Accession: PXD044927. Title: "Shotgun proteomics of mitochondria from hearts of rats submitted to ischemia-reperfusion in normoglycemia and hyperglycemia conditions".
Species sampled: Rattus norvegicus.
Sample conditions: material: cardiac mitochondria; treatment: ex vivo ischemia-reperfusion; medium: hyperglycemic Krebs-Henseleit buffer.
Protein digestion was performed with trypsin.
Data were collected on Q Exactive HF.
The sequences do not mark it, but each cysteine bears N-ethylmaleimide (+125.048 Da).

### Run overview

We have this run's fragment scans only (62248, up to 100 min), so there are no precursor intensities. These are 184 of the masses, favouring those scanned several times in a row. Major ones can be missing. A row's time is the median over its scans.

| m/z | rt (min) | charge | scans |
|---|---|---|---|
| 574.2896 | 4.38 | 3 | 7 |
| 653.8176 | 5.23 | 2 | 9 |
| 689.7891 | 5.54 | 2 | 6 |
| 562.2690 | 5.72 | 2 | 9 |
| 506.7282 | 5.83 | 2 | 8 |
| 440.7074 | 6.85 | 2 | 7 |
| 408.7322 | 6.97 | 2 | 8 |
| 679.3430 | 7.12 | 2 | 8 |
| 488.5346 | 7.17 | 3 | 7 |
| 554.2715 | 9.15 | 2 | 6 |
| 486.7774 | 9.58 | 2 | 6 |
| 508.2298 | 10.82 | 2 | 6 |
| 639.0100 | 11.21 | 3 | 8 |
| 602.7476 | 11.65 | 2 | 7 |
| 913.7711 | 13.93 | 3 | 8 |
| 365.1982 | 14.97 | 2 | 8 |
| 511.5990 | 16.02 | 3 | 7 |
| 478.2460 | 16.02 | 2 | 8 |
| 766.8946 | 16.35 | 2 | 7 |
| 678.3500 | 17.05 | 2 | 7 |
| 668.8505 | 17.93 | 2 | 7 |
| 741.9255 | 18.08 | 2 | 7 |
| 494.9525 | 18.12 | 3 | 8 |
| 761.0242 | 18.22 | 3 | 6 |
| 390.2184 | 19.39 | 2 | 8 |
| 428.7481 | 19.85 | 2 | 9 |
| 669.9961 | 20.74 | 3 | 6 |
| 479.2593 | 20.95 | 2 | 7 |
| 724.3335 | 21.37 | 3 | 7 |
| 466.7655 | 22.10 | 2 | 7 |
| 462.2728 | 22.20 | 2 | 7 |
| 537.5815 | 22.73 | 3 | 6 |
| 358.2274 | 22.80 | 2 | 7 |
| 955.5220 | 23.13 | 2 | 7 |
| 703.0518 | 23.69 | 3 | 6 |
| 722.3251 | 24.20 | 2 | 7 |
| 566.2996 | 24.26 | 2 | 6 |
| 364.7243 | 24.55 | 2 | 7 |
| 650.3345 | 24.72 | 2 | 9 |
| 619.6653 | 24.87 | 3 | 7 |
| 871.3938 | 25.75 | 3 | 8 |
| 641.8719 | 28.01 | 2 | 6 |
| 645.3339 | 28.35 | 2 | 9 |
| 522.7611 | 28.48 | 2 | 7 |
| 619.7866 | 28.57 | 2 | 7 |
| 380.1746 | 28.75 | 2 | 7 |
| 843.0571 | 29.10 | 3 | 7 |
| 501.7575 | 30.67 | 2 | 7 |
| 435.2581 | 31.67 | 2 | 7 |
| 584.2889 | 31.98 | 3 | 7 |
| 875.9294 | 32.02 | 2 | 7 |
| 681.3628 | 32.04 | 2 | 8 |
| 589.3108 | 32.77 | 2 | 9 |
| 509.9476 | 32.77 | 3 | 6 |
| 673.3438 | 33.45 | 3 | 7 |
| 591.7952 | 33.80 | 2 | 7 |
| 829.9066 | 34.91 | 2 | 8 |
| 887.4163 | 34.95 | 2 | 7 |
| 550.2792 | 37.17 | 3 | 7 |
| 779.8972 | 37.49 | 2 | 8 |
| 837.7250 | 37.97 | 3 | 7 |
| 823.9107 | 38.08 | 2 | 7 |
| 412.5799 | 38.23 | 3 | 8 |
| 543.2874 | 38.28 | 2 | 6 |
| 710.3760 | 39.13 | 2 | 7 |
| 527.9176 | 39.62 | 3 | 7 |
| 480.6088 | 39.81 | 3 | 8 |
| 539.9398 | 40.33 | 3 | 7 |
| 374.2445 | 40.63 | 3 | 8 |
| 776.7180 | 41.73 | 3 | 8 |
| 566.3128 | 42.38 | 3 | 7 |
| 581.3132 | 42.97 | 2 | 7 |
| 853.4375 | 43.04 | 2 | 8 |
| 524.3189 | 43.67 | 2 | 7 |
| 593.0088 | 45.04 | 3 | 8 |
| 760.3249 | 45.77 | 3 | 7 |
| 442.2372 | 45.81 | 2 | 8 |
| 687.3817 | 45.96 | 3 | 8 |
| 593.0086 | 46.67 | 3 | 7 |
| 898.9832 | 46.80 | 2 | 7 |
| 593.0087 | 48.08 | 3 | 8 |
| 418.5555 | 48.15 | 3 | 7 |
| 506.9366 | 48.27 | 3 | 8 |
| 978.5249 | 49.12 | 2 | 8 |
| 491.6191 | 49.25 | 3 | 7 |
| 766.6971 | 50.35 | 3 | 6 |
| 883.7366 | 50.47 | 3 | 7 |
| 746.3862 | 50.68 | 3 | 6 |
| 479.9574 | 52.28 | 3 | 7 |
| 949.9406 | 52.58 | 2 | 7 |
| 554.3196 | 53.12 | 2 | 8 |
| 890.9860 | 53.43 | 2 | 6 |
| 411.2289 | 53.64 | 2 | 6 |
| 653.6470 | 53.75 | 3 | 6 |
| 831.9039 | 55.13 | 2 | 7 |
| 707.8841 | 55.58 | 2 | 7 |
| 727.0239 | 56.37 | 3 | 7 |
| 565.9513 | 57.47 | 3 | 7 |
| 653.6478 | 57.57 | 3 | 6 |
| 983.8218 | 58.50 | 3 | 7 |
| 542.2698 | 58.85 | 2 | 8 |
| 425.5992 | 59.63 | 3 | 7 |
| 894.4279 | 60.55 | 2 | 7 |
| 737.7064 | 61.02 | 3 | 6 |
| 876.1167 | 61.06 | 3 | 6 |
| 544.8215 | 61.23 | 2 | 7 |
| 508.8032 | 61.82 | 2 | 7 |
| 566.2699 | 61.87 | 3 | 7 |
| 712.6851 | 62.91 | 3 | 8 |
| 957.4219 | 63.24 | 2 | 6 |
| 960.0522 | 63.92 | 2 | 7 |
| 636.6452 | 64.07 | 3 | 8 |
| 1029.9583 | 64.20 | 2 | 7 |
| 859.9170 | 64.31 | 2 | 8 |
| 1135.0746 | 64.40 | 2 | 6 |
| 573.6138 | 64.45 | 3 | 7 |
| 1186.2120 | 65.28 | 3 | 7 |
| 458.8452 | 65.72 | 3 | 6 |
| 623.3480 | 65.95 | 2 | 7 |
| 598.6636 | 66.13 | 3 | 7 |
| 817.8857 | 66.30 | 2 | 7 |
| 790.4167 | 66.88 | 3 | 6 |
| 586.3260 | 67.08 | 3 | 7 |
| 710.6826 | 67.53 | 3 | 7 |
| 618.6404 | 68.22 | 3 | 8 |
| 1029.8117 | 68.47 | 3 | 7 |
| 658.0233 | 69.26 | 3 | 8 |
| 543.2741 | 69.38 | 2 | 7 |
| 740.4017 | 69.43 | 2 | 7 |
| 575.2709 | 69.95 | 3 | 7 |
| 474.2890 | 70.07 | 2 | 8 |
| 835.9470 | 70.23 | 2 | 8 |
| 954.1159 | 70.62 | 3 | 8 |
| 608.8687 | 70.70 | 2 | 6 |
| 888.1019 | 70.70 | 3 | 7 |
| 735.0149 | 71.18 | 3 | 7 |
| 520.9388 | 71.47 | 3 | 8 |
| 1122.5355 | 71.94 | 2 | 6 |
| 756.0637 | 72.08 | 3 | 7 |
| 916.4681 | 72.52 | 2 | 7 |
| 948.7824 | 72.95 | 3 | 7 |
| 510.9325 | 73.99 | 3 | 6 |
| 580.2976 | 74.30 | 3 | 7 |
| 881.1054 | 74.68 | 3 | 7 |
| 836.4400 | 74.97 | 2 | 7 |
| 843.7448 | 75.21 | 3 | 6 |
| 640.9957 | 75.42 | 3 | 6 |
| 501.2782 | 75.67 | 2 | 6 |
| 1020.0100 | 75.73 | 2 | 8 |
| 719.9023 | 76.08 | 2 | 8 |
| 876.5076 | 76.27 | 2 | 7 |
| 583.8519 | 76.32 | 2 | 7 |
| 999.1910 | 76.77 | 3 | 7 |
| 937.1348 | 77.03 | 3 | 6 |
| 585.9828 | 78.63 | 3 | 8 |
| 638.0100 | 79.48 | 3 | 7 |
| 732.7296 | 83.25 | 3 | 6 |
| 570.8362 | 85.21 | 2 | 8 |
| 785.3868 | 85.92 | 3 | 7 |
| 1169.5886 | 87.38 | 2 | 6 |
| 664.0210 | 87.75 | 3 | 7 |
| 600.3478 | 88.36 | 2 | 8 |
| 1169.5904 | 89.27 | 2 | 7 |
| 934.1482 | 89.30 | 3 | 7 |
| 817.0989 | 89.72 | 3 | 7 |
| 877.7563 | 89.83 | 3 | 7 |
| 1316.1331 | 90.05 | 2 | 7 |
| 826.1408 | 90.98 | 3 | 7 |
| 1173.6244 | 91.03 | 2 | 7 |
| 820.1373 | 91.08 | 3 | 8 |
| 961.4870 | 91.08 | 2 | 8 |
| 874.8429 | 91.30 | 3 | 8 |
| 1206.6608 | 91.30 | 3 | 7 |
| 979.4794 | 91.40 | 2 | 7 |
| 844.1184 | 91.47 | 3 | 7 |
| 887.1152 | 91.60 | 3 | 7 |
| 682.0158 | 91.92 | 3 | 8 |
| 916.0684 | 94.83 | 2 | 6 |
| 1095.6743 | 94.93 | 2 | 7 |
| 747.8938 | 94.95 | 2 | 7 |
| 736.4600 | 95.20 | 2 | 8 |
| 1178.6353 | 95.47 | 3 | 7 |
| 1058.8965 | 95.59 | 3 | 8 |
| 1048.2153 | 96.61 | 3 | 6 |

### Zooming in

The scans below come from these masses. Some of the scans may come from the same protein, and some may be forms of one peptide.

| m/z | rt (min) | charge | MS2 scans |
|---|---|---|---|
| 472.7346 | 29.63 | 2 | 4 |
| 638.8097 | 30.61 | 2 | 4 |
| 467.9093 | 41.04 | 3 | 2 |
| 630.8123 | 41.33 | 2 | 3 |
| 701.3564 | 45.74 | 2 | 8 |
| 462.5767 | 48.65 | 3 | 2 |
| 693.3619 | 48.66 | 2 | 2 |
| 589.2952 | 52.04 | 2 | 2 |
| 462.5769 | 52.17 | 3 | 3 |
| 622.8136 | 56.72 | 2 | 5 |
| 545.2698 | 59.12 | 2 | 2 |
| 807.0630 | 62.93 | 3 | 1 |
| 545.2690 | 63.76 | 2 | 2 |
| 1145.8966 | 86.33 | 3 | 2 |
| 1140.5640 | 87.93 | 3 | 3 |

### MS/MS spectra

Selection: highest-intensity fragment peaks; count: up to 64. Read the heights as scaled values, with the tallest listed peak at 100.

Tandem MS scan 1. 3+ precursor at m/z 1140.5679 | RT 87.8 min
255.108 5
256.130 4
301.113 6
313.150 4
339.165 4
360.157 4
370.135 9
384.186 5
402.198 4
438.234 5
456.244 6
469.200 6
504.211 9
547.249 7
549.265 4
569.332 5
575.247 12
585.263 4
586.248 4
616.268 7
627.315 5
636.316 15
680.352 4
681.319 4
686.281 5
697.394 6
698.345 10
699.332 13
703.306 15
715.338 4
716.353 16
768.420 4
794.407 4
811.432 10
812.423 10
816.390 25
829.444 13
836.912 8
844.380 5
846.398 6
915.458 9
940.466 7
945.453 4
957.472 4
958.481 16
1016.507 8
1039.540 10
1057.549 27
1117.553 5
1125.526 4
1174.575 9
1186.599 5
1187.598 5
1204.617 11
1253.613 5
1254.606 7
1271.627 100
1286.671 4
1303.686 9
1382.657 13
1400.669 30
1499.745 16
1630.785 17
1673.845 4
Sequence: TGTAASNLIEVFVDGQSVMVEPGTTVLQACEK
Estimated probability: 99%
Lower-ranked matches: none close
Source protein: NADH-ubiquinone oxidoreductase 75 kDa subunit, mitochondrial (Ndufs1, Q66HF1)
Interpreted peaks:
256.13	internal-PGT
301.11	internal-DGQ
313.15	b4-H2O+
360.16	internal-MVE
384.19	b5-H2O+
402.20	b5+
456.24	internal-PGTTV
504.21	y3+
569.33	internal-PGTTVL
575.25	y4+
585.26	b7-H2O+
586.25	b7-NH3+
627.32	y11-H2O++
636.32	y11++
686.28	y5-NH3+
698.35	b8-H2O+
699.33	b8-NH3+
703.31	y5+
716.35	b8+
811.43	b9-H2O+
816.39	y6+
829.44	b9+
915.46	y7+
940.47	b10-H2O+
958.48	b10+
1016.51	y8+
1039.54	b11-H2O+
1057.55	b11+
1117.55	y9+
1174.58	y10+
1186.60	b12-H2O+
1187.60	b12-NH3+
1204.62	b12+
1253.61	y11-H2O+
1254.61	y11-NH3+
1271.63	y11+
1286.67	b13-NH3+
1303.69	b13+
1382.66	y12-H2O+
1400.67	y12+
1499.75	y13+
1630.79	y14+

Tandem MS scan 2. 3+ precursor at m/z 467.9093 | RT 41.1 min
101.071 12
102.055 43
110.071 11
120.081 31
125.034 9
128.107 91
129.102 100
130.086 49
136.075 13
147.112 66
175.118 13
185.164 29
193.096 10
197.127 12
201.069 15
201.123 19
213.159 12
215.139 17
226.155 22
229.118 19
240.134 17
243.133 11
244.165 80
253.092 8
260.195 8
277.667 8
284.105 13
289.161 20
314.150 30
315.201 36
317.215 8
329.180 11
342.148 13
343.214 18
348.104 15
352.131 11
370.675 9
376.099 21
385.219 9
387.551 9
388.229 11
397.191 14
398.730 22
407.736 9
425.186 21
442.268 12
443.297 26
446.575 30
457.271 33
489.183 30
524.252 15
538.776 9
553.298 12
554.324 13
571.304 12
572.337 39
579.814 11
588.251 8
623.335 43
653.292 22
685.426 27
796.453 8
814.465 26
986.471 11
Sequence: M[Oxidation]CLVEIEKAPK
Estimated probability: 99%
Lower-ranked matches: none close
Source protein: NADH-ubiquinone oxidoreductase 75 kDa subunit, mitochondrial (Ndufs1, Q66HF1)
Interpreted peaks:
102.06	imm. E
129.10	y1-H2O+
130.09	y1-NH3+
147.11	y1+
226.16	y2-H2O+
244.17	y2+
277.67	y5-H2O++
315.20	y3+
329.18	internal-EKA
343.21	y6++
348.10	a2+
376.10	b2+
398.73	y7-H2O++
407.74	y7++
425.19	b3-CH4SO+
442.27	internal-IEKA
443.30	y4+
446.58	precursor-CH4SO+++
457.27	y8++
489.18	b3+
524.25	b4-CH4SO+
554.32	y5-H2O+
572.34	y5+
588.25	b4+
653.29	b5-CH4SO+
685.43	y6+
796.45	y7-H2O+
814.47	y7+

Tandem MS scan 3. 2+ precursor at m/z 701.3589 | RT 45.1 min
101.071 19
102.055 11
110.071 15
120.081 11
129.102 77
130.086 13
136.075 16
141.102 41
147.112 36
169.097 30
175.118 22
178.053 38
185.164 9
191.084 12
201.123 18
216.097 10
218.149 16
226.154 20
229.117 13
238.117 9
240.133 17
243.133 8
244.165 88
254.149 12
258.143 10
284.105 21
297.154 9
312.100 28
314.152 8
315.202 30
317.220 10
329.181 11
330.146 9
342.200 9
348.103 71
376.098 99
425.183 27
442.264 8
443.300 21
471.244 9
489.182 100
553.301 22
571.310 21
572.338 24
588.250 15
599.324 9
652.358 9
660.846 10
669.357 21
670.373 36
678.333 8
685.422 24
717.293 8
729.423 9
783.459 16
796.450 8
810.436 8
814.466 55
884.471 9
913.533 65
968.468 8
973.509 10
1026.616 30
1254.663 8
The same neutral mass as scan 2, at another charge, but 4 min later. Recurring here: that scan's b4+, y1+, y2+, y3+, y4+, y5+, y6+ and y7+.
Sequence: M[Oxidation]CLVEIEKAPK
Estimated probability: 99%
Lower-ranked matches: none close
Source protein: NADH-ubiquinone oxidoreductase 75 kDa subunit, mitochondrial (Ndufs1, Q66HF1)
Interpreted peaks:
102.06	imm. E
129.10	y1-H2O+
130.09	y1-NH3+
141.10	internal-AP-CO
147.11	y1+
169.10	internal-AP
201.12	internal-VE-CO
226.15	y2-H2O+
229.12	internal-VE
240.13	internal-EK-H2O
243.13	internal-EI
244.17	y2+
258.14	internal-EK
312.10	b2-CH4SO+
315.20	y3+
329.18	internal-EKA
342.20	internal-LVE
348.10	a2+
376.10	b2+
425.18	b3-CH4SO+
442.26	internal-IEKA
443.30	y4+
471.24	internal-VEIE
489.18	b3+
572.34	y5+
588.25	b4+
669.36	precursor-CH4SO++
685.42	y6+
717.29	b5+
796.45	y7-H2O+
814.47	y7+
913.53	y8+
1026.62	y9+
1254.66	y10+

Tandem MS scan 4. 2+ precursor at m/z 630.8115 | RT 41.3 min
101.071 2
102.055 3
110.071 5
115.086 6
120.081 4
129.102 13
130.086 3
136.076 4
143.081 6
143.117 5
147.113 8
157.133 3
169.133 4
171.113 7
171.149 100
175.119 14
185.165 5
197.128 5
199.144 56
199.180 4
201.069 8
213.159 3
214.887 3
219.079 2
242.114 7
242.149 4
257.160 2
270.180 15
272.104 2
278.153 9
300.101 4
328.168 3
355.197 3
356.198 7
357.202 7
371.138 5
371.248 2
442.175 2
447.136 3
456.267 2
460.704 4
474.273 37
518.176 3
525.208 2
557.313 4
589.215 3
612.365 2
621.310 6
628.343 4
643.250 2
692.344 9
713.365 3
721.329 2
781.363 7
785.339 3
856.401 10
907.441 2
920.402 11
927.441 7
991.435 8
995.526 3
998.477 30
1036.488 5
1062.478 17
Sequence: VVAACAM[Oxidation]PVMK
Estimated probability: 99%
Lower-ranked matches: none close
Source protein: NADH-ubiquinone oxidoreductase 75 kDa subunit, mitochondrial (Ndufs1, Q66HF1)
Interpreted peaks:
115.09	internal-AA-CO
129.10	y1-H2O+
130.09	y1-NH3+
143.08	internal-AA
143.12	internal-VA-CO
147.11	y1+
169.13	internal-PV-CO
171.11	internal-VA
171.15	a2+
197.13	internal-PV
199.14	b2+
219.08	internal-AM[Oxidation]
242.15	internal-VAA
270.18	b3+
272.10	internal-AC-CO
278.15	y2+
300.10	internal-AC
328.17	internal-PVM
371.14	internal-AAC
442.18	internal-AACA
447.14	internal-CAM[Oxidation]
460.70	y7++
474.27	y4+
518.18	internal-ACAM[Oxidation]
557.31	y5-CH4SO+
621.31	y5+
628.34	y6-CH4SO+
692.34	y6+
856.40	y7-CH4SO+
920.40	y7+
927.44	y8-CH4SO+
991.44	y8+
998.48	y9-CH4SO+
1062.48	y9+

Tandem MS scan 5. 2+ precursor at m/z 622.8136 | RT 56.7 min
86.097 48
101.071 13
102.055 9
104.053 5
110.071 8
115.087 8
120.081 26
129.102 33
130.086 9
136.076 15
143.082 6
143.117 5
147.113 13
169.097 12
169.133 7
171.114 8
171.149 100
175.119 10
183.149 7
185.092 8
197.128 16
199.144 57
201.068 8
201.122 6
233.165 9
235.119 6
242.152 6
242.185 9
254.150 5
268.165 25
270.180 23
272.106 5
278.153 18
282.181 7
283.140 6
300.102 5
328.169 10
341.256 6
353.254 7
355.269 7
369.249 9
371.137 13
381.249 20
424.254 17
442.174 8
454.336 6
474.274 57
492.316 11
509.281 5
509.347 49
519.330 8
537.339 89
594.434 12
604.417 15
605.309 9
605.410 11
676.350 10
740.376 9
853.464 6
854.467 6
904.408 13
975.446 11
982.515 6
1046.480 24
Compared with scan 4, the neutral mass is about 16.00 Da lighter. The peaks in common include scan 4's b2+, b3+, y1+, y2+ and y4+. Shifted by that mass: that scan's y5+ to 605.31, y6+ to 676.35, y7+ to 904.41, y8+ to 975.45, y9+ to 1046.48.
Sequence: VVAACAMPVMK
Estimated probability: 99%
Lower-ranked matches: none close
Source protein: NADH-ubiquinone oxidoreductase 75 kDa subunit, mitochondrial (Ndufs1, Q66HF1)
Interpreted peaks:
104.05	imm. M
129.10	y1-H2O+
130.09	y1-NH3+
147.11	y1+
171.15	a2+
199.14	b2+
242.15	internal-VAA
242.19	a3+
270.18	b3+
278.15	y2+
328.17	internal-MPV
371.14	internal-AAC
442.17	internal-AACA
474.27	y4+
605.31	y5+
676.35	y6+
904.41	y7+
975.45	y8+
1046.48	y9+

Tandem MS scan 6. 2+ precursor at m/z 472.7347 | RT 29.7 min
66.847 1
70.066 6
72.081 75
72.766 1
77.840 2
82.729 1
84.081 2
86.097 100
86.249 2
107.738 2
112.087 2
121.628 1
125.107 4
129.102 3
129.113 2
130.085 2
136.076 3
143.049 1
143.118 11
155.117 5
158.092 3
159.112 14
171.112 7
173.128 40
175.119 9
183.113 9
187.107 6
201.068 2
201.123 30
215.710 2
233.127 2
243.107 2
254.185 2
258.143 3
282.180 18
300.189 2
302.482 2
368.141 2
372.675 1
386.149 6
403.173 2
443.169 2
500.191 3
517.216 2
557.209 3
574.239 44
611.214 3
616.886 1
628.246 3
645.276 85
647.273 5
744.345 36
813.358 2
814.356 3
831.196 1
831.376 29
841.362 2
Sequence: LSVAGNCR
Estimated probability: 99%
Lower-ranked matches: none close
Source protein: NADH-ubiquinone oxidoreductase 75 kDa subunit, mitochondrial (Ndufs1, Q66HF1)
Interpreted peaks:
72.08	imm. V
86.10	imm. L/I
112.09	imm. R-NH3
129.11	imm. R
143.12	internal-VA-CO
158.09	y1-NH3+
159.11	internal-SV-CO
171.11	internal-VA
173.13	a2+
175.12	y1+
183.11	b2-H2O+
187.11	internal-SV
201.12	b2+
243.11	internal-AGN
258.14	internal-SVA
282.18	b3-H2O+
300.19	b3+
372.68	y6++
386.15	y2-NH3+
403.17	y2+
500.19	y3-NH3+
517.22	y3+
557.21	y4-NH3+
574.24	y4+
628.25	y5-NH3+
645.28	y5+
744.35	y6+
813.36	y7-H2O+
814.36	y7-NH3+
831.38	y7+

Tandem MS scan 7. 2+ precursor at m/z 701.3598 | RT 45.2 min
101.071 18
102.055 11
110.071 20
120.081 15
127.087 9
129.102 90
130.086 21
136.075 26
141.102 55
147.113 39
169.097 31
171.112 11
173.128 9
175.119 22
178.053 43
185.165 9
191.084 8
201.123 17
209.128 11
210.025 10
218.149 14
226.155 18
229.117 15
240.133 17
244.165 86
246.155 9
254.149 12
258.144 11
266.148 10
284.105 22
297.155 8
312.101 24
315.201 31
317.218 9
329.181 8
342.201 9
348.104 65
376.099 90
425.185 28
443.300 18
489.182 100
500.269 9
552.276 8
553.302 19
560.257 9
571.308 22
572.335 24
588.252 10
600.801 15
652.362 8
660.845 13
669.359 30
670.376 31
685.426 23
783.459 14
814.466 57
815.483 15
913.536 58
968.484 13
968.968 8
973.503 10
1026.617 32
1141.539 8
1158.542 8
Same neutral mass as scan 2, at another charge, but 4 min later. Recurring here: that scan's b4+, y1+, y2+, y3+, y4+, y5+, y6+ and y7+.
Sequence: M[Oxidation]CLVEIEKAPK
Estimated probability: 99%
Lower-ranked matches: none close
Source protein: NADH-ubiquinone oxidoreductase 75 kDa subunit, mitochondrial (Ndufs1, Q66HF1)
Interpreted peaks:
102.06	imm. E
129.10	y1-H2O+
130.09	y1-NH3+
141.10	internal-AP-CO
147.11	y1+
169.10	internal-AP
201.12	internal-VE-CO
226.16	y2-H2O+
229.12	internal-VE
240.13	internal-EK-H2O
244.17	y2+
258.14	internal-EK
312.10	b2-CH4SO+
315.20	y3+
329.18	internal-EKA
342.20	internal-LVE
348.10	a2+
376.10	b2+
425.19	b3-CH4SO+
443.30	y4+
489.18	b3+
500.27	internal-EIEK
560.26	a4+
572.34	y5+
588.25	b4+
669.36	precursor-CH4SO++
685.43	y6+
814.47	y7+
913.54	y8+
1026.62	y9+
1158.54	b9+

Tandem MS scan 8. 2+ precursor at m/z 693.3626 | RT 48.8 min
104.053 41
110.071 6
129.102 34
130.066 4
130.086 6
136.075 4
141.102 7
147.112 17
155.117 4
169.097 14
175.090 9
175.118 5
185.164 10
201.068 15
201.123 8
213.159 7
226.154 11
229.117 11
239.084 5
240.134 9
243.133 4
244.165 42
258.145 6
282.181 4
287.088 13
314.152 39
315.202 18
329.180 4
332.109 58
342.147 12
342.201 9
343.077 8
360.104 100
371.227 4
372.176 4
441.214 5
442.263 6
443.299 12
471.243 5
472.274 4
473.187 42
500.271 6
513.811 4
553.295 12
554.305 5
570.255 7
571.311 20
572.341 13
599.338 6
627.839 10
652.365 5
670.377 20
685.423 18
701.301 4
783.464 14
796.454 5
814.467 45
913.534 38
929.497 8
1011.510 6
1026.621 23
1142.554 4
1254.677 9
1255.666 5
Compared with scan 3, the neutral mass is about 15.99 Da lighter. Shared peaks include that scan's y3+, y4+, y5+, y6+, y7+, y8+, y9+ and y10+. Shifted by that mass: scan 3's b2+ to 360.10, b3+ to 473.19, b5+ to 701.30.
Sequence: MCLVEIEKAPK
Estimated probability: 99%
Lower-ranked matches: none close
Source protein: NADH-ubiquinone oxidoreductase 75 kDa subunit, mitochondrial (Ndufs1, Q66HF1)
Interpreted peaks:
104.05	imm. M
129.10	y1-H2O+
130.09	y1-NH3+
141.10	internal-AP-CO
147.11	y1+
169.10	internal-AP
185.16	internal-LV-CO
201.12	internal-VE-CO
213.16	internal-LV
226.15	y2-H2O+
229.12	internal-VE
240.13	internal-EK-H2O
243.13	internal-EI
244.17	y2+
258.15	internal-EK
314.15	internal-CL-CO
315.20	y3+
329.18	internal-EKA
332.11	a2+
342.15	internal-CL
342.20	internal-LVE
360.10	b2+
371.23	internal-IEK
372.18	internal-EIE
441.21	internal-CLV
442.26	internal-IEKA
443.30	y4+
471.24	internal-VEIE
473.19	b3+
500.27	internal-EIEK
513.81	y9++
570.26	internal-CLVE
572.34	y5+
627.84	y10++
685.42	y6+
701.30	b5+
796.45	y7-H2O+
814.47	y7+
913.53	y8+
1026.62	y9+
1142.55	b9+
1254.68	y10+

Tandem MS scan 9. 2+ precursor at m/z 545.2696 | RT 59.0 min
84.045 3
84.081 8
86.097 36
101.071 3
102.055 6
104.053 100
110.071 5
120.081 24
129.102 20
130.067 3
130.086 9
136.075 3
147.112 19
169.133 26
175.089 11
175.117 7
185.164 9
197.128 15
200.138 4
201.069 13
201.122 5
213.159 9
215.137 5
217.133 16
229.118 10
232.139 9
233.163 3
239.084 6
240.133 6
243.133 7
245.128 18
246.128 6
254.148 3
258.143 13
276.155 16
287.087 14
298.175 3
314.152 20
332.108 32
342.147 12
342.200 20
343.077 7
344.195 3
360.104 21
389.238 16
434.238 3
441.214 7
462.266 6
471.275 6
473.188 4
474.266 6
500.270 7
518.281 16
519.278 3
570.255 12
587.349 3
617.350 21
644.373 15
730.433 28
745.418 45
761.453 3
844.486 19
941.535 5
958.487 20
Against scan 8, this peptide measures about 296.19 Da lighter. Shared peaks include scan 8's b2+, b3+ and y1+. Moved by the same mass: that scan's y5+ to 276.16 (y2+ here), y6+ to 389.24 (y3+ here), y7+ to 518.28 (y4+ here), y8+ to 617.35 (y5+ here), y9+ to 730.43 (y6+ here).
Sequence: MCLVEIEK
Estimated probability: 99%
Lower-ranked matches: none close
Source protein: NADH-ubiquinone oxidoreductase 75 kDa subunit, mitochondrial (Ndufs1, Q66HF1)
Interpreted peaks:
84.05	imm. E-H2O
84.08	imm. K-NH3
86.10	imm. L/I
102.06	imm. E
104.05	imm. M
129.10	y1-H2O+
130.09	y1-NH3+
147.11	y1+
185.16	internal-LV-CO
201.12	internal-VE-CO
213.16	internal-LV
215.14	internal-EI-CO
229.12	internal-VE
243.13	internal-EI
258.14	y2-H2O+
276.16	y2+
314.15	internal-CL-CO
332.11	a2+
342.15	internal-CL
342.20	internal-LVE
360.10	b2+
389.24	y3+
441.21	internal-CLV
473.19	b3+
500.27	y4-H2O+
518.28	y4+
570.26	internal-CLVE
617.35	y5+
730.43	y6+
958.49	y7+
Apparently also in the isolation window: FPVTGLIEGR [z=2] - y1+ 175.12, y2+ 232.14, b2+ 245.13, b3+ 344.20, y4+ 474.27, y5+ 587.35, y6+ 644.37, y7+ 745.42, y8+ 844.49, y9+ 941.54

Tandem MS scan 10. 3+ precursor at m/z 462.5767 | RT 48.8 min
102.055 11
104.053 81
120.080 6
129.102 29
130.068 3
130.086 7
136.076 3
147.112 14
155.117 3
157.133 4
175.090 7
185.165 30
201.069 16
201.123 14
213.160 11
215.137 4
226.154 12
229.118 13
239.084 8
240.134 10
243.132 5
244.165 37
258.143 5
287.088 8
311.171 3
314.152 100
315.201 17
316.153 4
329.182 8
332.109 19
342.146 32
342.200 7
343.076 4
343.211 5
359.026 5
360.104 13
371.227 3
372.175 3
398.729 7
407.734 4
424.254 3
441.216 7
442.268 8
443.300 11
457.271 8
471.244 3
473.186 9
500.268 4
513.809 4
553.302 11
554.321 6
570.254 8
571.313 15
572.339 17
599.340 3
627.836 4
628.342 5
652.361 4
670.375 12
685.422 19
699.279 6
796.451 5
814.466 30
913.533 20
The same neutral mass as scan 8, in a different charge state and at about the same time. The peaks in common include that scan's y3+, y4+, y5+, y6+, y7+, y8+, y9++ and y10++.
Sequence: MCLVEIEKAPK
Estimated probability: 99%
Lower-ranked matches: none close
Source protein: NADH-ubiquinone oxidoreductase 75 kDa subunit, mitochondrial (Ndufs1, Q66HF1)
Interpreted peaks:
102.06	imm. E
104.05	imm. M
129.10	y1-H2O+
130.09	y1-NH3+
147.11	y1+
185.17	internal-LV-CO
201.12	internal-VE-CO
213.16	internal-LV
215.14	internal-EI-CO
226.15	y2-H2O+
229.12	internal-VE
240.13	internal-EK-H2O
243.13	internal-EI
244.17	y2+
258.14	internal-EK
311.17	internal-EKA-H2O
314.15	internal-CL-CO
315.20	y3+
329.18	internal-EKA
332.11	a2+
342.15	internal-CL
342.20	internal-LVE
343.21	y6++
360.10	b2+
371.23	internal-IEK
372.18	internal-EIE
398.73	y7-H2O++
407.73	y7++
441.22	internal-CLV
442.27	internal-IEKA
443.30	y4+
457.27	y8++
471.24	internal-VEIE
473.19	b3+
500.27	internal-EIEK
513.81	y9++
554.32	y5-H2O+
570.25	internal-CLVE
572.34	y5+
627.84	y10++
628.34	y10++ iso1
685.42	y6+
796.45	y7-H2O+
814.47	y7+
913.53	y8+

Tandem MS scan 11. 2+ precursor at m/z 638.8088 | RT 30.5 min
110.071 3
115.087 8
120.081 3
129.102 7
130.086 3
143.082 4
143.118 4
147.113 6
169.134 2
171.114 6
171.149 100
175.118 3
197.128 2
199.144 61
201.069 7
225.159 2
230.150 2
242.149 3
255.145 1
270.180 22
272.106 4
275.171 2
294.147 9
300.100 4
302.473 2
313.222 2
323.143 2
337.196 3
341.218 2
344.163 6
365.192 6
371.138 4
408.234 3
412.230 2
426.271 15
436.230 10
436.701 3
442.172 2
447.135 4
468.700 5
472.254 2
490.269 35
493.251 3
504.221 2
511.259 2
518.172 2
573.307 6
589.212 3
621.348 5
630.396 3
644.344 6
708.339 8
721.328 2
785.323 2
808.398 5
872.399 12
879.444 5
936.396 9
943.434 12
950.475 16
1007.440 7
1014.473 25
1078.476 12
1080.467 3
Compared with scan 4, the neutral mass is about 15.99 Da heavier. Shared peaks include scan 4's b2+, b3+ and y1+. Moved by the same mass, divided by the ion's charge: that scan's y2+ to 294.15, y4+ to 490.27, y6+ to 708.34, y7+ to 936.40, y7++ to 468.70.
Sequence: VVAACAM[Oxidation]PVM[Oxidation]K
Estimated probability: 99%
Lower-ranked matches: none close
Source protein: NADH-ubiquinone oxidoreductase 75 kDa subunit, mitochondrial (Ndufs1, Q66HF1)
Interpreted peaks:
115.09	internal-AA-CO
129.10	y1-H2O+
130.09	y1-NH3+
143.08	internal-AA
143.12	internal-VA-CO
147.11	y1+
169.13	internal-PV-CO
171.11	internal-VA
171.15	a2+
197.13	internal-PV
199.14	b2+
230.15	y2-CH4SO+
242.15	internal-VAA
270.18	b3+
272.11	internal-AC-CO
294.15	y2+
300.10	internal-AC
313.22	a4+
341.22	b4+
344.16	internal-M[Oxidation]PV
371.14	internal-AAC
426.27	y4-CH4SO+
436.70	y7-CH4SO++
442.17	internal-AACA
447.14	internal-CAM[Oxidation]
468.70	y7++
472.25	y4-H2O+
490.27	y4+
504.22	y8++
518.17	internal-ACAM[Oxidation]
573.31	y5-CH4SO+
644.34	y6-CH4SO+
708.34	y6+
872.40	y7-CH4SO+
936.40	y7+
943.43	y8-CH4SO+
1007.44	y8+
1014.47	y9-CH4SO+
1078.48	y9+

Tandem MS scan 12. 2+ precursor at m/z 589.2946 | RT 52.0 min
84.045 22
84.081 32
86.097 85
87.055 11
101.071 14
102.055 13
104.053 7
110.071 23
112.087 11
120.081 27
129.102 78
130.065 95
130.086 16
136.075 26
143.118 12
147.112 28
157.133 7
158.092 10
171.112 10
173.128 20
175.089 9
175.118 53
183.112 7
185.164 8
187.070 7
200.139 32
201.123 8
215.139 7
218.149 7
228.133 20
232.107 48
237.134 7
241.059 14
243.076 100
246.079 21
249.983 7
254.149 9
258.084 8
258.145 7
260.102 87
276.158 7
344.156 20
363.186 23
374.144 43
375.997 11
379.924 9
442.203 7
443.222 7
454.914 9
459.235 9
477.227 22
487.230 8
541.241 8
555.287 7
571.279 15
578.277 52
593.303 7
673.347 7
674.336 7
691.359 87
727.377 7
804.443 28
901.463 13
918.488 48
Sequence: GW[Oxidation]NILTNSEK
Estimated probability: 75%
Lower-ranked matches: none close
Source protein: NADH-ubiquinone oxidoreductase 75 kDa subunit, mitochondrial (Ndufs1, Q66HF1), if the peptide is right
Interpreted peaks:
84.05	imm. E-H2O
84.08	imm. K-NH3
86.10	imm. L/I
87.06	imm. N
102.06	imm. E
129.10	y1-H2O+
130.09	y1-NH3+
147.11	y1+
200.14	internal-NI-CO
215.14	internal-LT
228.13	internal-NI
232.11	a2+
258.15	y2-H2O+
260.10	b2+
363.19	y3+
374.14	b3+
459.24	a4+
477.23	y4+
487.23	b4+
578.28	y5+
673.35	y6-H2O+
674.34	y6-NH3+
691.36	y6+
804.44	y7+
901.46	y8-NH3+
918.49	y8+

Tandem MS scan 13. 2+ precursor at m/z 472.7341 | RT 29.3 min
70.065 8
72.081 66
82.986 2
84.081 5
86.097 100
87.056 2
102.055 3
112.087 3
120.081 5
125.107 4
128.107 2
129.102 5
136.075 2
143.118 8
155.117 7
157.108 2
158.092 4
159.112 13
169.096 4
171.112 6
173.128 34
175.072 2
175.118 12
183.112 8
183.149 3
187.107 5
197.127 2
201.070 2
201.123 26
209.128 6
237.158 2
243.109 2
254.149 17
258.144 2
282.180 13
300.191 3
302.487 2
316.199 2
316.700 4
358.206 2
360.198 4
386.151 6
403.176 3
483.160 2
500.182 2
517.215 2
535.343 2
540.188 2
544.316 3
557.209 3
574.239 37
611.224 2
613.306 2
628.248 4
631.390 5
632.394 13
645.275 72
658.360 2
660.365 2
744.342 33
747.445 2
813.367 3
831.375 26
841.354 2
Same precursor as scan 6 and at about the same time. The peaks in common include that scan's b3+, y1+, y2+, y3+, y4+, y5+, y6+ and y7+.
Sequence: LSVAGNCR
Estimated probability: 99%
Lower-ranked matches: none close
Source protein: NADH-ubiquinone oxidoreductase 75 kDa subunit, mitochondrial (Ndufs1, Q66HF1)
Interpreted peaks:
72.08	imm. V
86.10	imm. L/I
87.06	imm. N
112.09	imm. R-NH3
143.12	internal-VA-CO
157.11	y1-H2O+
158.09	y1-NH3+
159.11	internal-SV-CO
169.10	internal-SV-H2O
171.11	internal-VA
173.13	a2+
175.12	y1+
183.11	b2-H2O+
187.11	internal-SV
201.12	b2+
243.11	internal-AGN
258.14	internal-SVA
282.18	b3-H2O+
300.19	b3+
386.15	y2-NH3+
403.18	y2+
517.22	y3+
557.21	y4-NH3+
574.24	y4+
628.25	y5-NH3+
645.28	y5+
744.34	y6+
813.37	y7-H2O+
831.38	y7+

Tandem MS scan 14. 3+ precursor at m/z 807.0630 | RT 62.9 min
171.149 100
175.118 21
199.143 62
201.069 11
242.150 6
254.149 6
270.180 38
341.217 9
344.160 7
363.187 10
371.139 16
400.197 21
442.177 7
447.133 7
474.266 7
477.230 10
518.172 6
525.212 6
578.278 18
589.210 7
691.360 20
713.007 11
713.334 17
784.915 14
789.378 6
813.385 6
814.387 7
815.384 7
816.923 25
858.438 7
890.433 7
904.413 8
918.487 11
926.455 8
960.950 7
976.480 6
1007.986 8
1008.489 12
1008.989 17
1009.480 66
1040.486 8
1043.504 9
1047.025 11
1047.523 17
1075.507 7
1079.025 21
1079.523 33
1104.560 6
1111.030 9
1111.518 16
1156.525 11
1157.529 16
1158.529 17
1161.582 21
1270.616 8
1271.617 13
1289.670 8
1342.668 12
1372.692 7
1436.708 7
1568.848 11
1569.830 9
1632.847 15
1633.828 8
Relative to scan 11, the neutral mass is about 1142.56 Da heavier. Recurring here: that scan's b2+, b3+ and b4+. Shifted by that mass, divided by the ion's charge: that scan's y1+ to 1289.67 (y11+ here), y2+ to 1436.71 (y12+ here), y4+ to 1632.85 (y14+ here), y8++ to 1075.51 (y18++ here).
Sequence: VVAACAM[Oxidation]PVM[Oxidation]KGWNILTNSEK
Estimated probability: 99%
Lower-ranked matches: none close
Source protein: NADH-ubiquinone oxidoreductase 75 kDa subunit, mitochondrial (Ndufs1, Q66HF1)
Interpreted peaks:
171.15	a2+
199.14	b2+
242.15	internal-VAA
270.18	b3+
341.22	b4+
344.16	internal-M[Oxidation]PV
363.19	y3+
371.14	internal-AAC
442.18	internal-AACA
447.13	internal-CAM[Oxidation]
477.23	y4+
518.17	internal-ACAM[Oxidation]
578.28	y5+
691.36	y6+
816.92	y14++
858.44	y15-CH4SO++
890.43	y15++
918.49	y8+
1043.50	y18-CH4SO++
1075.51	y18++
1079.03	y19-CH4SO++
1079.52	y19-CH4SO++ iso1
1104.56	y9+
1111.03	y19++
1161.58	y10+
1289.67	y11+
1436.71	y12+
1568.85	y14-CH4SO+
1632.85	y14+

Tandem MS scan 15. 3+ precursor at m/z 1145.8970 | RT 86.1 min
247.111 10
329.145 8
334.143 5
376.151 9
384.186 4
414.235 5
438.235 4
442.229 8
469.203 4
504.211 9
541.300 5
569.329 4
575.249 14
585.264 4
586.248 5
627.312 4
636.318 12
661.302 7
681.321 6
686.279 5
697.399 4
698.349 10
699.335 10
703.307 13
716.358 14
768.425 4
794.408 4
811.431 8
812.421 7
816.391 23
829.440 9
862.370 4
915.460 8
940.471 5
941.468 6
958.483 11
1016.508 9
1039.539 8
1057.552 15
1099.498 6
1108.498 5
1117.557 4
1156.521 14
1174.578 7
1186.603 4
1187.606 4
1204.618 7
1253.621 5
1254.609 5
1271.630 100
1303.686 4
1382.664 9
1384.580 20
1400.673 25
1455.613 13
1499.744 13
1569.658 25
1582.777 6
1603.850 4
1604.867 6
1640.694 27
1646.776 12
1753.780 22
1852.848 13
Against scan 1, the neutral mass is about 15.99 Da heavier. Shared peaks include that scan's y7+, y8+, y9+, y10+, y11+, y11++, y12+ and y13+. Moved by the same mass: scan 1's y14+ to 1646.78.
Sequence: TGTAASNLIEVFVDGQSVM[Oxidation]VEPGTTVLQACEK
Estimated probability: 99%
Lower-ranked matches: none close
Source protein: NADH-ubiquinone oxidoreductase 75 kDa subunit, mitochondrial (Ndufs1, Q66HF1)
Interpreted peaks:
247.11	internal-VM[Oxidation]
334.14	internal-SVM[Oxidation]
376.15	internal-M[Oxidation]VE
384.19	b5-H2O+
504.21	y3+
569.33	internal-PGTTVL
575.25	y4+
585.26	b7-H2O+
586.25	b7-NH3+
627.31	y11-H2O++
636.32	y11++
686.28	y5-NH3+
698.35	b8-H2O+
699.34	b8-NH3+
703.31	y5+
716.36	b8+
811.43	b9-H2O+
812.42	b9-NH3+
816.39	y6+
829.44	b9+
915.46	y7+
940.47	b10-H2O+
941.47	b10-H2O+ iso1
958.48	b10+
1016.51	y8+
1039.54	b11-H2O+
1057.55	b11+
1117.56	y9+
1174.58	y10+
1186.60	b12-H2O+
1187.61	b12-H2O+ iso1
1204.62	b12+
1253.62	y11-H2O+
1254.61	y11-NH3+
1271.63	y11+
1303.69	b13+
1382.66	y12-H2O+
1400.67	y12+
1499.74	y13+
1582.78	y14-CH4SO+
1646.78	y14+

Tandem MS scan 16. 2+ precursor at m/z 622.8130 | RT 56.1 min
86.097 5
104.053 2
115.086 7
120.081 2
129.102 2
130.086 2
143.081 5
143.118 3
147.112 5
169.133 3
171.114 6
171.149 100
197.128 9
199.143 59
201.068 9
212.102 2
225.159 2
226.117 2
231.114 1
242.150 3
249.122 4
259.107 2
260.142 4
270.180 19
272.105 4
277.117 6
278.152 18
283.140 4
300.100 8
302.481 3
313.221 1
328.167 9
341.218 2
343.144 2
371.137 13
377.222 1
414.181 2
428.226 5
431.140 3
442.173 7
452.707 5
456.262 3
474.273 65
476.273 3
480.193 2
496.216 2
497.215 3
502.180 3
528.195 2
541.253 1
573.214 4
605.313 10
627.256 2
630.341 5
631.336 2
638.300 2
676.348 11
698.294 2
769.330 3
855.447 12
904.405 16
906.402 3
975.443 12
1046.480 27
Same precursor as scan 5. Recurring here: that scan's y1+, y2+, y4+, y5+, y6+, y7+, y8+ and y9+.
Sequence: VVAACAMPVMK
Estimated probability: 99%
Lower-ranked matches: none close
Source protein: NADH-ubiquinone oxidoreductase 75 kDa subunit, mitochondrial (Ndufs1, Q66HF1)
Interpreted peaks:
104.05	imm. M
115.09	internal-AA-CO
129.10	y1-H2O+
130.09	y1-NH3+
143.08	internal-AA
143.12	internal-VA-CO
147.11	y1+
169.13	internal-PV-CO
171.11	internal-VA
171.15	a2+
197.13	internal-PV
199.14	b2+
231.11	internal-VM
242.15	internal-VAA
260.14	y2-H2O+
270.18	b3+
272.11	internal-AC-CO
278.15	y2+
300.10	internal-AC
313.22	a4+
328.17	internal-MPV
341.22	b4+
371.14	internal-AAC
377.22	y3+
431.14	internal-CAM
442.17	internal-AACA
452.71	y7++
456.26	y4-H2O+
474.27	y4+
502.18	internal-ACAM
528.20	internal-CAMP
605.31	y5+
676.35	y6+
904.41	y7+
975.44	y8+
1046.48	y9+

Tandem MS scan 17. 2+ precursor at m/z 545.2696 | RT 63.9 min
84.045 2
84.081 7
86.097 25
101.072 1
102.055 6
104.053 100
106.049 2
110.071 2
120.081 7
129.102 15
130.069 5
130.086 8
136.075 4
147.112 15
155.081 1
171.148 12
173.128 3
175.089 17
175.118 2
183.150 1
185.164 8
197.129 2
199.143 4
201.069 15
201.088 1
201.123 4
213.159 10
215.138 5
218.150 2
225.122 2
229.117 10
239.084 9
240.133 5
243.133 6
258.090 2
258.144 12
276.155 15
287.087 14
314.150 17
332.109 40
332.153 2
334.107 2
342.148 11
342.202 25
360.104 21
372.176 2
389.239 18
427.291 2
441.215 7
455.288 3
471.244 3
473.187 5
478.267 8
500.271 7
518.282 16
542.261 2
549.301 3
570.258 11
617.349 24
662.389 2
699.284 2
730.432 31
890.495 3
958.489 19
The same precursor as scan 9, but 5 min later. The peaks in common include scan 9's b3+, y1+, y2+, y3+, y4+, y5+, y6+ and y7+.
Sequence: MCLVEIEK
Estimated probability: 99%
Lower-ranked matches: none close
Source protein: NADH-ubiquinone oxidoreductase 75 kDa subunit, mitochondrial (Ndufs1, Q66HF1)
Interpreted peaks:
84.05	imm. E-H2O
84.08	imm. K-NH3
86.10	imm. L/I
102.06	imm. E
104.05	imm. M
129.10	y1-H2O+
130.09	y1-NH3+
147.11	y1+
185.16	internal-LV-CO
201.12	internal-VE-CO
213.16	internal-LV
215.14	internal-EI-CO
225.12	internal-EI-H2O
229.12	internal-VE
243.13	internal-EI
258.14	y2-H2O+
276.16	y2+
314.15	internal-CL-CO
332.11	a2+
342.15	internal-CL
342.20	internal-LVE
360.10	b2+
372.18	internal-EIE
389.24	y3+
441.22	internal-CLV
455.29	internal-LVEI
471.24	internal-VEIE
473.19	b3+
500.27	y4-H2O+
518.28	y4+
570.26	internal-CLVE
617.35	y5+
730.43	y6+
958.49	y7+

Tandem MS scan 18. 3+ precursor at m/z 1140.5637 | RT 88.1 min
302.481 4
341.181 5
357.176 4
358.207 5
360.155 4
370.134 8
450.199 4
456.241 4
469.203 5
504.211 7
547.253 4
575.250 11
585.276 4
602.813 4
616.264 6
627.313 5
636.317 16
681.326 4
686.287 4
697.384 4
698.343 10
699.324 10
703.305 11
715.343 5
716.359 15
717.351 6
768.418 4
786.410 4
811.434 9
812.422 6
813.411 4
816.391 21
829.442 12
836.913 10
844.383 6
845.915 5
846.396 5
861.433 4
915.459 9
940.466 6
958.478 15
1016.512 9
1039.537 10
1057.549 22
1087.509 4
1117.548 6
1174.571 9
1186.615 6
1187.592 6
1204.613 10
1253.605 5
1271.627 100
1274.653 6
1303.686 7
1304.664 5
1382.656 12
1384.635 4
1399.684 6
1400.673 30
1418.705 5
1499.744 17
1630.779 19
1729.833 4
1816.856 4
The same precursor as scan 1 and at about the same time. Shared peaks include scan 1's y8+, y9+, y10+, y11+, y11++, y12+, y13+ and y14+.
Sequence: TGTAASNLIEVFVDGQSVMVEPGTTVLQACEK
Estimated probability: 99%
Lower-ranked matches: none close
Source protein: NADH-ubiquinone oxidoreductase 75 kDa subunit, mitochondrial (Ndufs1, Q66HF1)
Interpreted peaks:
357.18	internal-PGTT
360.16	internal-MVE
456.24	internal-PGTTV
504.21	y3+
575.25	y4+
627.31	y11-H2O++
636.32	y11++
686.29	y5-NH3+
698.34	b8-H2O+
699.32	b8-NH3+
703.31	y5+
716.36	b8+
811.43	b9-H2O+
812.42	b9-NH3+
816.39	y6+
829.44	b9+
915.46	y7+
940.47	b10-H2O+
958.48	b10+
1016.51	y8+
1039.54	b11-H2O+
1057.55	b11+
1117.55	y9+
1174.57	y10+
1186.62	b12-H2O+
1187.59	b12-NH3+
1204.61	b12+
1253.61	y11-H2O+
1271.63	y11+
1303.69	b13+
1382.66	y12-H2O+
1400.67	y12+
1418.71	b14+
1499.74	y13+
1630.78	y14+
1729.83	y15+
1816.86	y16+

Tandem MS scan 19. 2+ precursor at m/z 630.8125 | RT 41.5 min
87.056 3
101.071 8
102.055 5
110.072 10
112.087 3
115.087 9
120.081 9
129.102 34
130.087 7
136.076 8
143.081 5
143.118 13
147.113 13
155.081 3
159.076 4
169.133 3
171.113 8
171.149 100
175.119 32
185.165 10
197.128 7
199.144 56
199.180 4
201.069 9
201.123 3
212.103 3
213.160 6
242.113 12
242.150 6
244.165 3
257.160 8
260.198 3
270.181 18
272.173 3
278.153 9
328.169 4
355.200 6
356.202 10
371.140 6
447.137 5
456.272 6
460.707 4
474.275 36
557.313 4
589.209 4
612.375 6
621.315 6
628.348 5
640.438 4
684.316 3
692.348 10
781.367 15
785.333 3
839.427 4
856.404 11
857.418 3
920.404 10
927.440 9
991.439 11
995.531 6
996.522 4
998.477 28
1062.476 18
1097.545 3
The same precursor as scan 4 and at about the same time. The peaks in common include that scan's y2+, y4+, y5+, y6+, y7+, y7++, y8+ and y9+.
Sequence: VVAACAM[Oxidation]PVMK
Estimated probability: 99%
Lower-ranked matches: none close
Source protein: NADH-ubiquinone oxidoreductase 75 kDa subunit, mitochondrial (Ndufs1, Q66HF1)
Interpreted peaks:
115.09	internal-AA-CO
129.10	y1-H2O+
130.09	y1-NH3+
143.08	internal-AA
143.12	internal-VA-CO
147.11	y1+
169.13	internal-PV-CO
171.11	internal-VA
171.15	a2+
197.13	internal-PV
199.14	b2+
242.15	internal-VAA
270.18	b3+
278.15	y2+
328.17	internal-PVM
371.14	internal-AAC
447.14	internal-CAM[Oxidation]
460.71	y7++
474.28	y4+
557.31	y5-CH4SO+
621.32	y5+
628.35	y6-CH4SO+
692.35	y6+
856.40	y7-CH4SO+
920.40	y7+
927.44	y8-CH4SO+
991.44	y8+
998.48	y9-CH4SO+
1062.48	y9+
1097.55	y10-CH4SO+

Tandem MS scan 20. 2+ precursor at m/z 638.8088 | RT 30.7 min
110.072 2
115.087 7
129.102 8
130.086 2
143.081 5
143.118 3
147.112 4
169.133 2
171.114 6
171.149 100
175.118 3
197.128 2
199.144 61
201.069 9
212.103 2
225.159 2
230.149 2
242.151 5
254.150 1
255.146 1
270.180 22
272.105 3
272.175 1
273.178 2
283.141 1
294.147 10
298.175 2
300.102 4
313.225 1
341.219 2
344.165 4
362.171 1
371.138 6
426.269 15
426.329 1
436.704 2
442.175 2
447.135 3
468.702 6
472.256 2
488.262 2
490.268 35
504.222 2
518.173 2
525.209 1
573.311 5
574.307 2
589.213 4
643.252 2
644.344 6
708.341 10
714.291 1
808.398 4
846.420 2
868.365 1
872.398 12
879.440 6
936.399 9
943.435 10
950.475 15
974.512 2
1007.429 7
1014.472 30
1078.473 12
The same precursor as scan 11 and at about the same time. Shared peaks include that scan's y2+, y4+, y6+, y7+, y7++, y8+, y8++ and y9+.
Sequence: VVAACAM[Oxidation]PVM[Oxidation]K
Estimated probability: 99%
Lower-ranked matches: none close
Source protein: NADH-ubiquinone oxidoreductase 75 kDa subunit, mitochondrial (Ndufs1, Q66HF1)
Interpreted peaks:
115.09	internal-AA-CO
129.10	y1-H2O+
130.09	y1-NH3+
143.08	internal-AA
143.12	internal-VA-CO
147.11	y1+
169.13	internal-PV-CO
171.11	internal-VA
171.15	a2+
197.13	internal-PV
199.14	b2+
230.15	y2-CH4SO+
242.15	internal-VAA
270.18	b3+
272.11	internal-AC-CO
294.15	y2+
300.10	internal-AC
313.23	a4+
341.22	b4+
344.17	internal-M[Oxidation]PV
371.14	internal-AAC
426.27	y4-CH4SO+
436.70	y7-CH4SO++
442.18	internal-AACA
447.14	internal-CAM[Oxidation]
468.70	y7++
472.26	y4-H2O+
490.27	y4+
504.22	y8++
518.17	internal-ACAM[Oxidation]
644.34	y6-CH4SO+
708.34	y6+
872.40	y7-CH4SO+
936.40	y7+
943.44	y8-CH4SO+
1007.43	y8+
1014.47	y9-CH4SO+
1078.47	y9+

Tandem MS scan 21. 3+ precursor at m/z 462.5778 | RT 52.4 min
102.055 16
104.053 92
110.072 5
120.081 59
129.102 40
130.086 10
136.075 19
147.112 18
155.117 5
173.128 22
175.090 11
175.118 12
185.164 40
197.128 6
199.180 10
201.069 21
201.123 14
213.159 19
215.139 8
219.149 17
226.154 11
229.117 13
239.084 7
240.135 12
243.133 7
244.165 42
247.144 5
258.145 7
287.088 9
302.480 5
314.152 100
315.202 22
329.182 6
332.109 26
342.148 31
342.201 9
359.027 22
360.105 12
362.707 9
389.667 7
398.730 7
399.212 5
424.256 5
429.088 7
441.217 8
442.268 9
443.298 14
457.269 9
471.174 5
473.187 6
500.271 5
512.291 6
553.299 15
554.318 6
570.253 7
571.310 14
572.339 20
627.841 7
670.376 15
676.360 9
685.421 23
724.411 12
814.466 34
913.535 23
The same neutral mass as scan 8, in a different charge state, but 4 min later. The peaks in common include that scan's y2+, y3+, y4+, y5+, y6+, y7+, y8+ and y10++.
Sequence: MCLVEIEKAPK
Estimated probability: 99%
Lower-ranked matches: none close
Source protein: NADH-ubiquinone oxidoreductase 75 kDa subunit, mitochondrial (Ndufs1, Q66HF1)
Interpreted peaks:
102.06	imm. E
104.05	imm. M
129.10	y1-H2O+
130.09	y1-NH3+
147.11	y1+
226.15	y2-H2O+
244.17	y2+
315.20	y3+
329.18	internal-EKA
332.11	a2+
342.20	internal-LVE
360.11	b2+
398.73	y7-H2O++
441.22	internal-CLV
442.27	internal-IEKA
443.30	y4+
457.27	y8++
473.19	b3+
500.27	internal-EIEK
572.34	y5+
627.84	y10++
685.42	y6+
814.47	y7+
913.54	y8+

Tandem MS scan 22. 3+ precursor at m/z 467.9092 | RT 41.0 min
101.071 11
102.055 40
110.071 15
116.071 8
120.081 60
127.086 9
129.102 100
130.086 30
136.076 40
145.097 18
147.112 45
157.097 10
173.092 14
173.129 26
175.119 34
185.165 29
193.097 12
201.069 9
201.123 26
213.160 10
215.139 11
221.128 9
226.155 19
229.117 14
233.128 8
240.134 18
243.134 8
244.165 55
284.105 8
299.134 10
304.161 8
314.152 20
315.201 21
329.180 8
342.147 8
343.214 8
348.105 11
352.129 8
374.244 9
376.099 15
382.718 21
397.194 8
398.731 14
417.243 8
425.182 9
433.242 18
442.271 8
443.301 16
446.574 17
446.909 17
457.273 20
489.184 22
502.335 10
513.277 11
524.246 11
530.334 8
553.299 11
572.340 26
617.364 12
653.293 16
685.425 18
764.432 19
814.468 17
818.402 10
The same precursor as scan 2 and at about the same time. Recurring here: scan 2's y2+, y3+, y4+, y5+, y6+, y6++, y7+ and y8++.
Sequence: M[Oxidation]CLVEIEKAPK
Estimated probability: 99%
Lower-ranked matches: none close
Source protein: NADH-ubiquinone oxidoreductase 75 kDa subunit, mitochondrial (Ndufs1, Q66HF1)
Interpreted peaks:
102.06	imm. E
129.10	y1-H2O+
130.09	y1-NH3+
147.11	y1+
226.16	y2-H2O+
244.17	y2+
315.20	y3+
329.18	internal-EKA
343.21	y6++
348.11	a2+
376.10	b2+
398.73	y7-H2O++
425.18	b3-CH4SO+
443.30	y4+
446.57	precursor-CH4SO+++
446.91	precursor-CH4SO+++ iso1
457.27	y8++
489.18	b3+
572.34	y5+
653.29	b5-CH4SO+
685.43	y6+
814.47	y7+

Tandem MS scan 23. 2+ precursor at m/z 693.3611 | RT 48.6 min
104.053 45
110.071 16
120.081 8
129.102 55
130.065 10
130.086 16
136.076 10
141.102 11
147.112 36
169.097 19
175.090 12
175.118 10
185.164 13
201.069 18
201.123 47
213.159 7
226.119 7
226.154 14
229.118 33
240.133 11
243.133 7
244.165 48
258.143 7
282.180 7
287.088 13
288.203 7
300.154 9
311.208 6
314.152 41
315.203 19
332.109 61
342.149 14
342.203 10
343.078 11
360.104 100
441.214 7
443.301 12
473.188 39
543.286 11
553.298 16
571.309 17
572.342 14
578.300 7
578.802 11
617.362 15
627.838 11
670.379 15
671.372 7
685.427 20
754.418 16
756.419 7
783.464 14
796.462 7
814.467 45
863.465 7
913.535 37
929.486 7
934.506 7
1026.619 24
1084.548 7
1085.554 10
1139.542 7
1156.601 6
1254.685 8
The same neutral mass as scan 10, in a different charge state and at about the same time. The peaks in common include that scan's y2+, y3+, y4+, y5+, y6+, y7+, y8+ and y10++.
Sequence: MCLVEIEKAPK
Estimated probability: 99%
Lower-ranked matches: none close
Source protein: NADH-ubiquinone oxidoreductase 75 kDa subunit, mitochondrial (Ndufs1, Q66HF1)
Interpreted peaks:
104.05	imm. M
129.10	y1-H2O+
130.09	y1-NH3+
141.10	internal-AP-CO
147.11	y1+
169.10	internal-AP
185.16	internal-LV-CO
201.12	internal-VE-CO
213.16	internal-LV
226.15	y2-H2O+
229.12	internal-VE
240.13	internal-EK-H2O
243.13	internal-EI
244.17	y2+
258.14	internal-EK
314.15	internal-CL-CO
315.20	y3+
332.11	a2+
342.15	internal-CL
342.20	internal-LVE
360.10	b2+
441.21	internal-CLV
443.30	y4+
473.19	b3+
572.34	y5+
627.84	y10++
685.43	y6+
796.46	y7-H2O+
814.47	y7+
913.54	y8+
1026.62	y9+
1254.69	y10+

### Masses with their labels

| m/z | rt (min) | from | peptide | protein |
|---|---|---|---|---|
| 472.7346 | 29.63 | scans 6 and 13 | LSVAGNCR | Ndufs1 |
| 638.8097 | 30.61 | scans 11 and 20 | VVAACAM[Oxidation]PVM[Oxidation]K | Ndufs1 |
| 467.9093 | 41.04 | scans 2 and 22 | M[Oxidation]CLVEIEKAPK | Ndufs1 |
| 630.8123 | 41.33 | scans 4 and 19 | VVAACAM[Oxidation]PVMK | Ndufs1 |
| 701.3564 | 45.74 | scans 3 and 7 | M[Oxidation]CLVEIEKAPK | Ndufs1 |
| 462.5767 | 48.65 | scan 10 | MCLVEIEKAPK | Ndufs1 |
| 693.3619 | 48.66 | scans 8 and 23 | MCLVEIEKAPK | Ndufs1 |
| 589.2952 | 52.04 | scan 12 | GW[Oxidation]NILTNSEK (uncertain) | Ndufs1, if the peptide is right |
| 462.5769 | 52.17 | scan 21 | MCLVEIEKAPK | Ndufs1 |
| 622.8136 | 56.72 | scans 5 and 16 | VVAACAMPVMK | Ndufs1 |
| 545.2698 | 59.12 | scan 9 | MCLVEIEK | Ndufs1 |
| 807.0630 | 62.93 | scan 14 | VVAACAM[Oxidation]PVM[Oxidation]KGWNILTNSEK | Ndufs1 |
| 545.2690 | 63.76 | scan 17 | MCLVEIEK | Ndufs1 |
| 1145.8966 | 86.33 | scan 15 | TGTAASNLIEVFVDGQSVM[Oxidation]VEPGTTVLQACEK | Ndufs1 |
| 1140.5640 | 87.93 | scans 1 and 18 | TGTAASNLIEVFVDGQSVMVEPGTTVLQACEK | Ndufs1 |

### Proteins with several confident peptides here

- Scans 1, 2, 3, 4, 5, 6, 7, 8, 9, 10, 11, 13, 14, 15, 16, 17, 18, 19, 20, 21, 22 and 23: 6 peptides of NADH-ubiquinone oxidoreductase 75 kDa subunit, mitochondrial (Ndufs1, Q66HF1). These scans cover residues 24-55 and 69-108 of its 727 residues. Scan 12 may belong here too.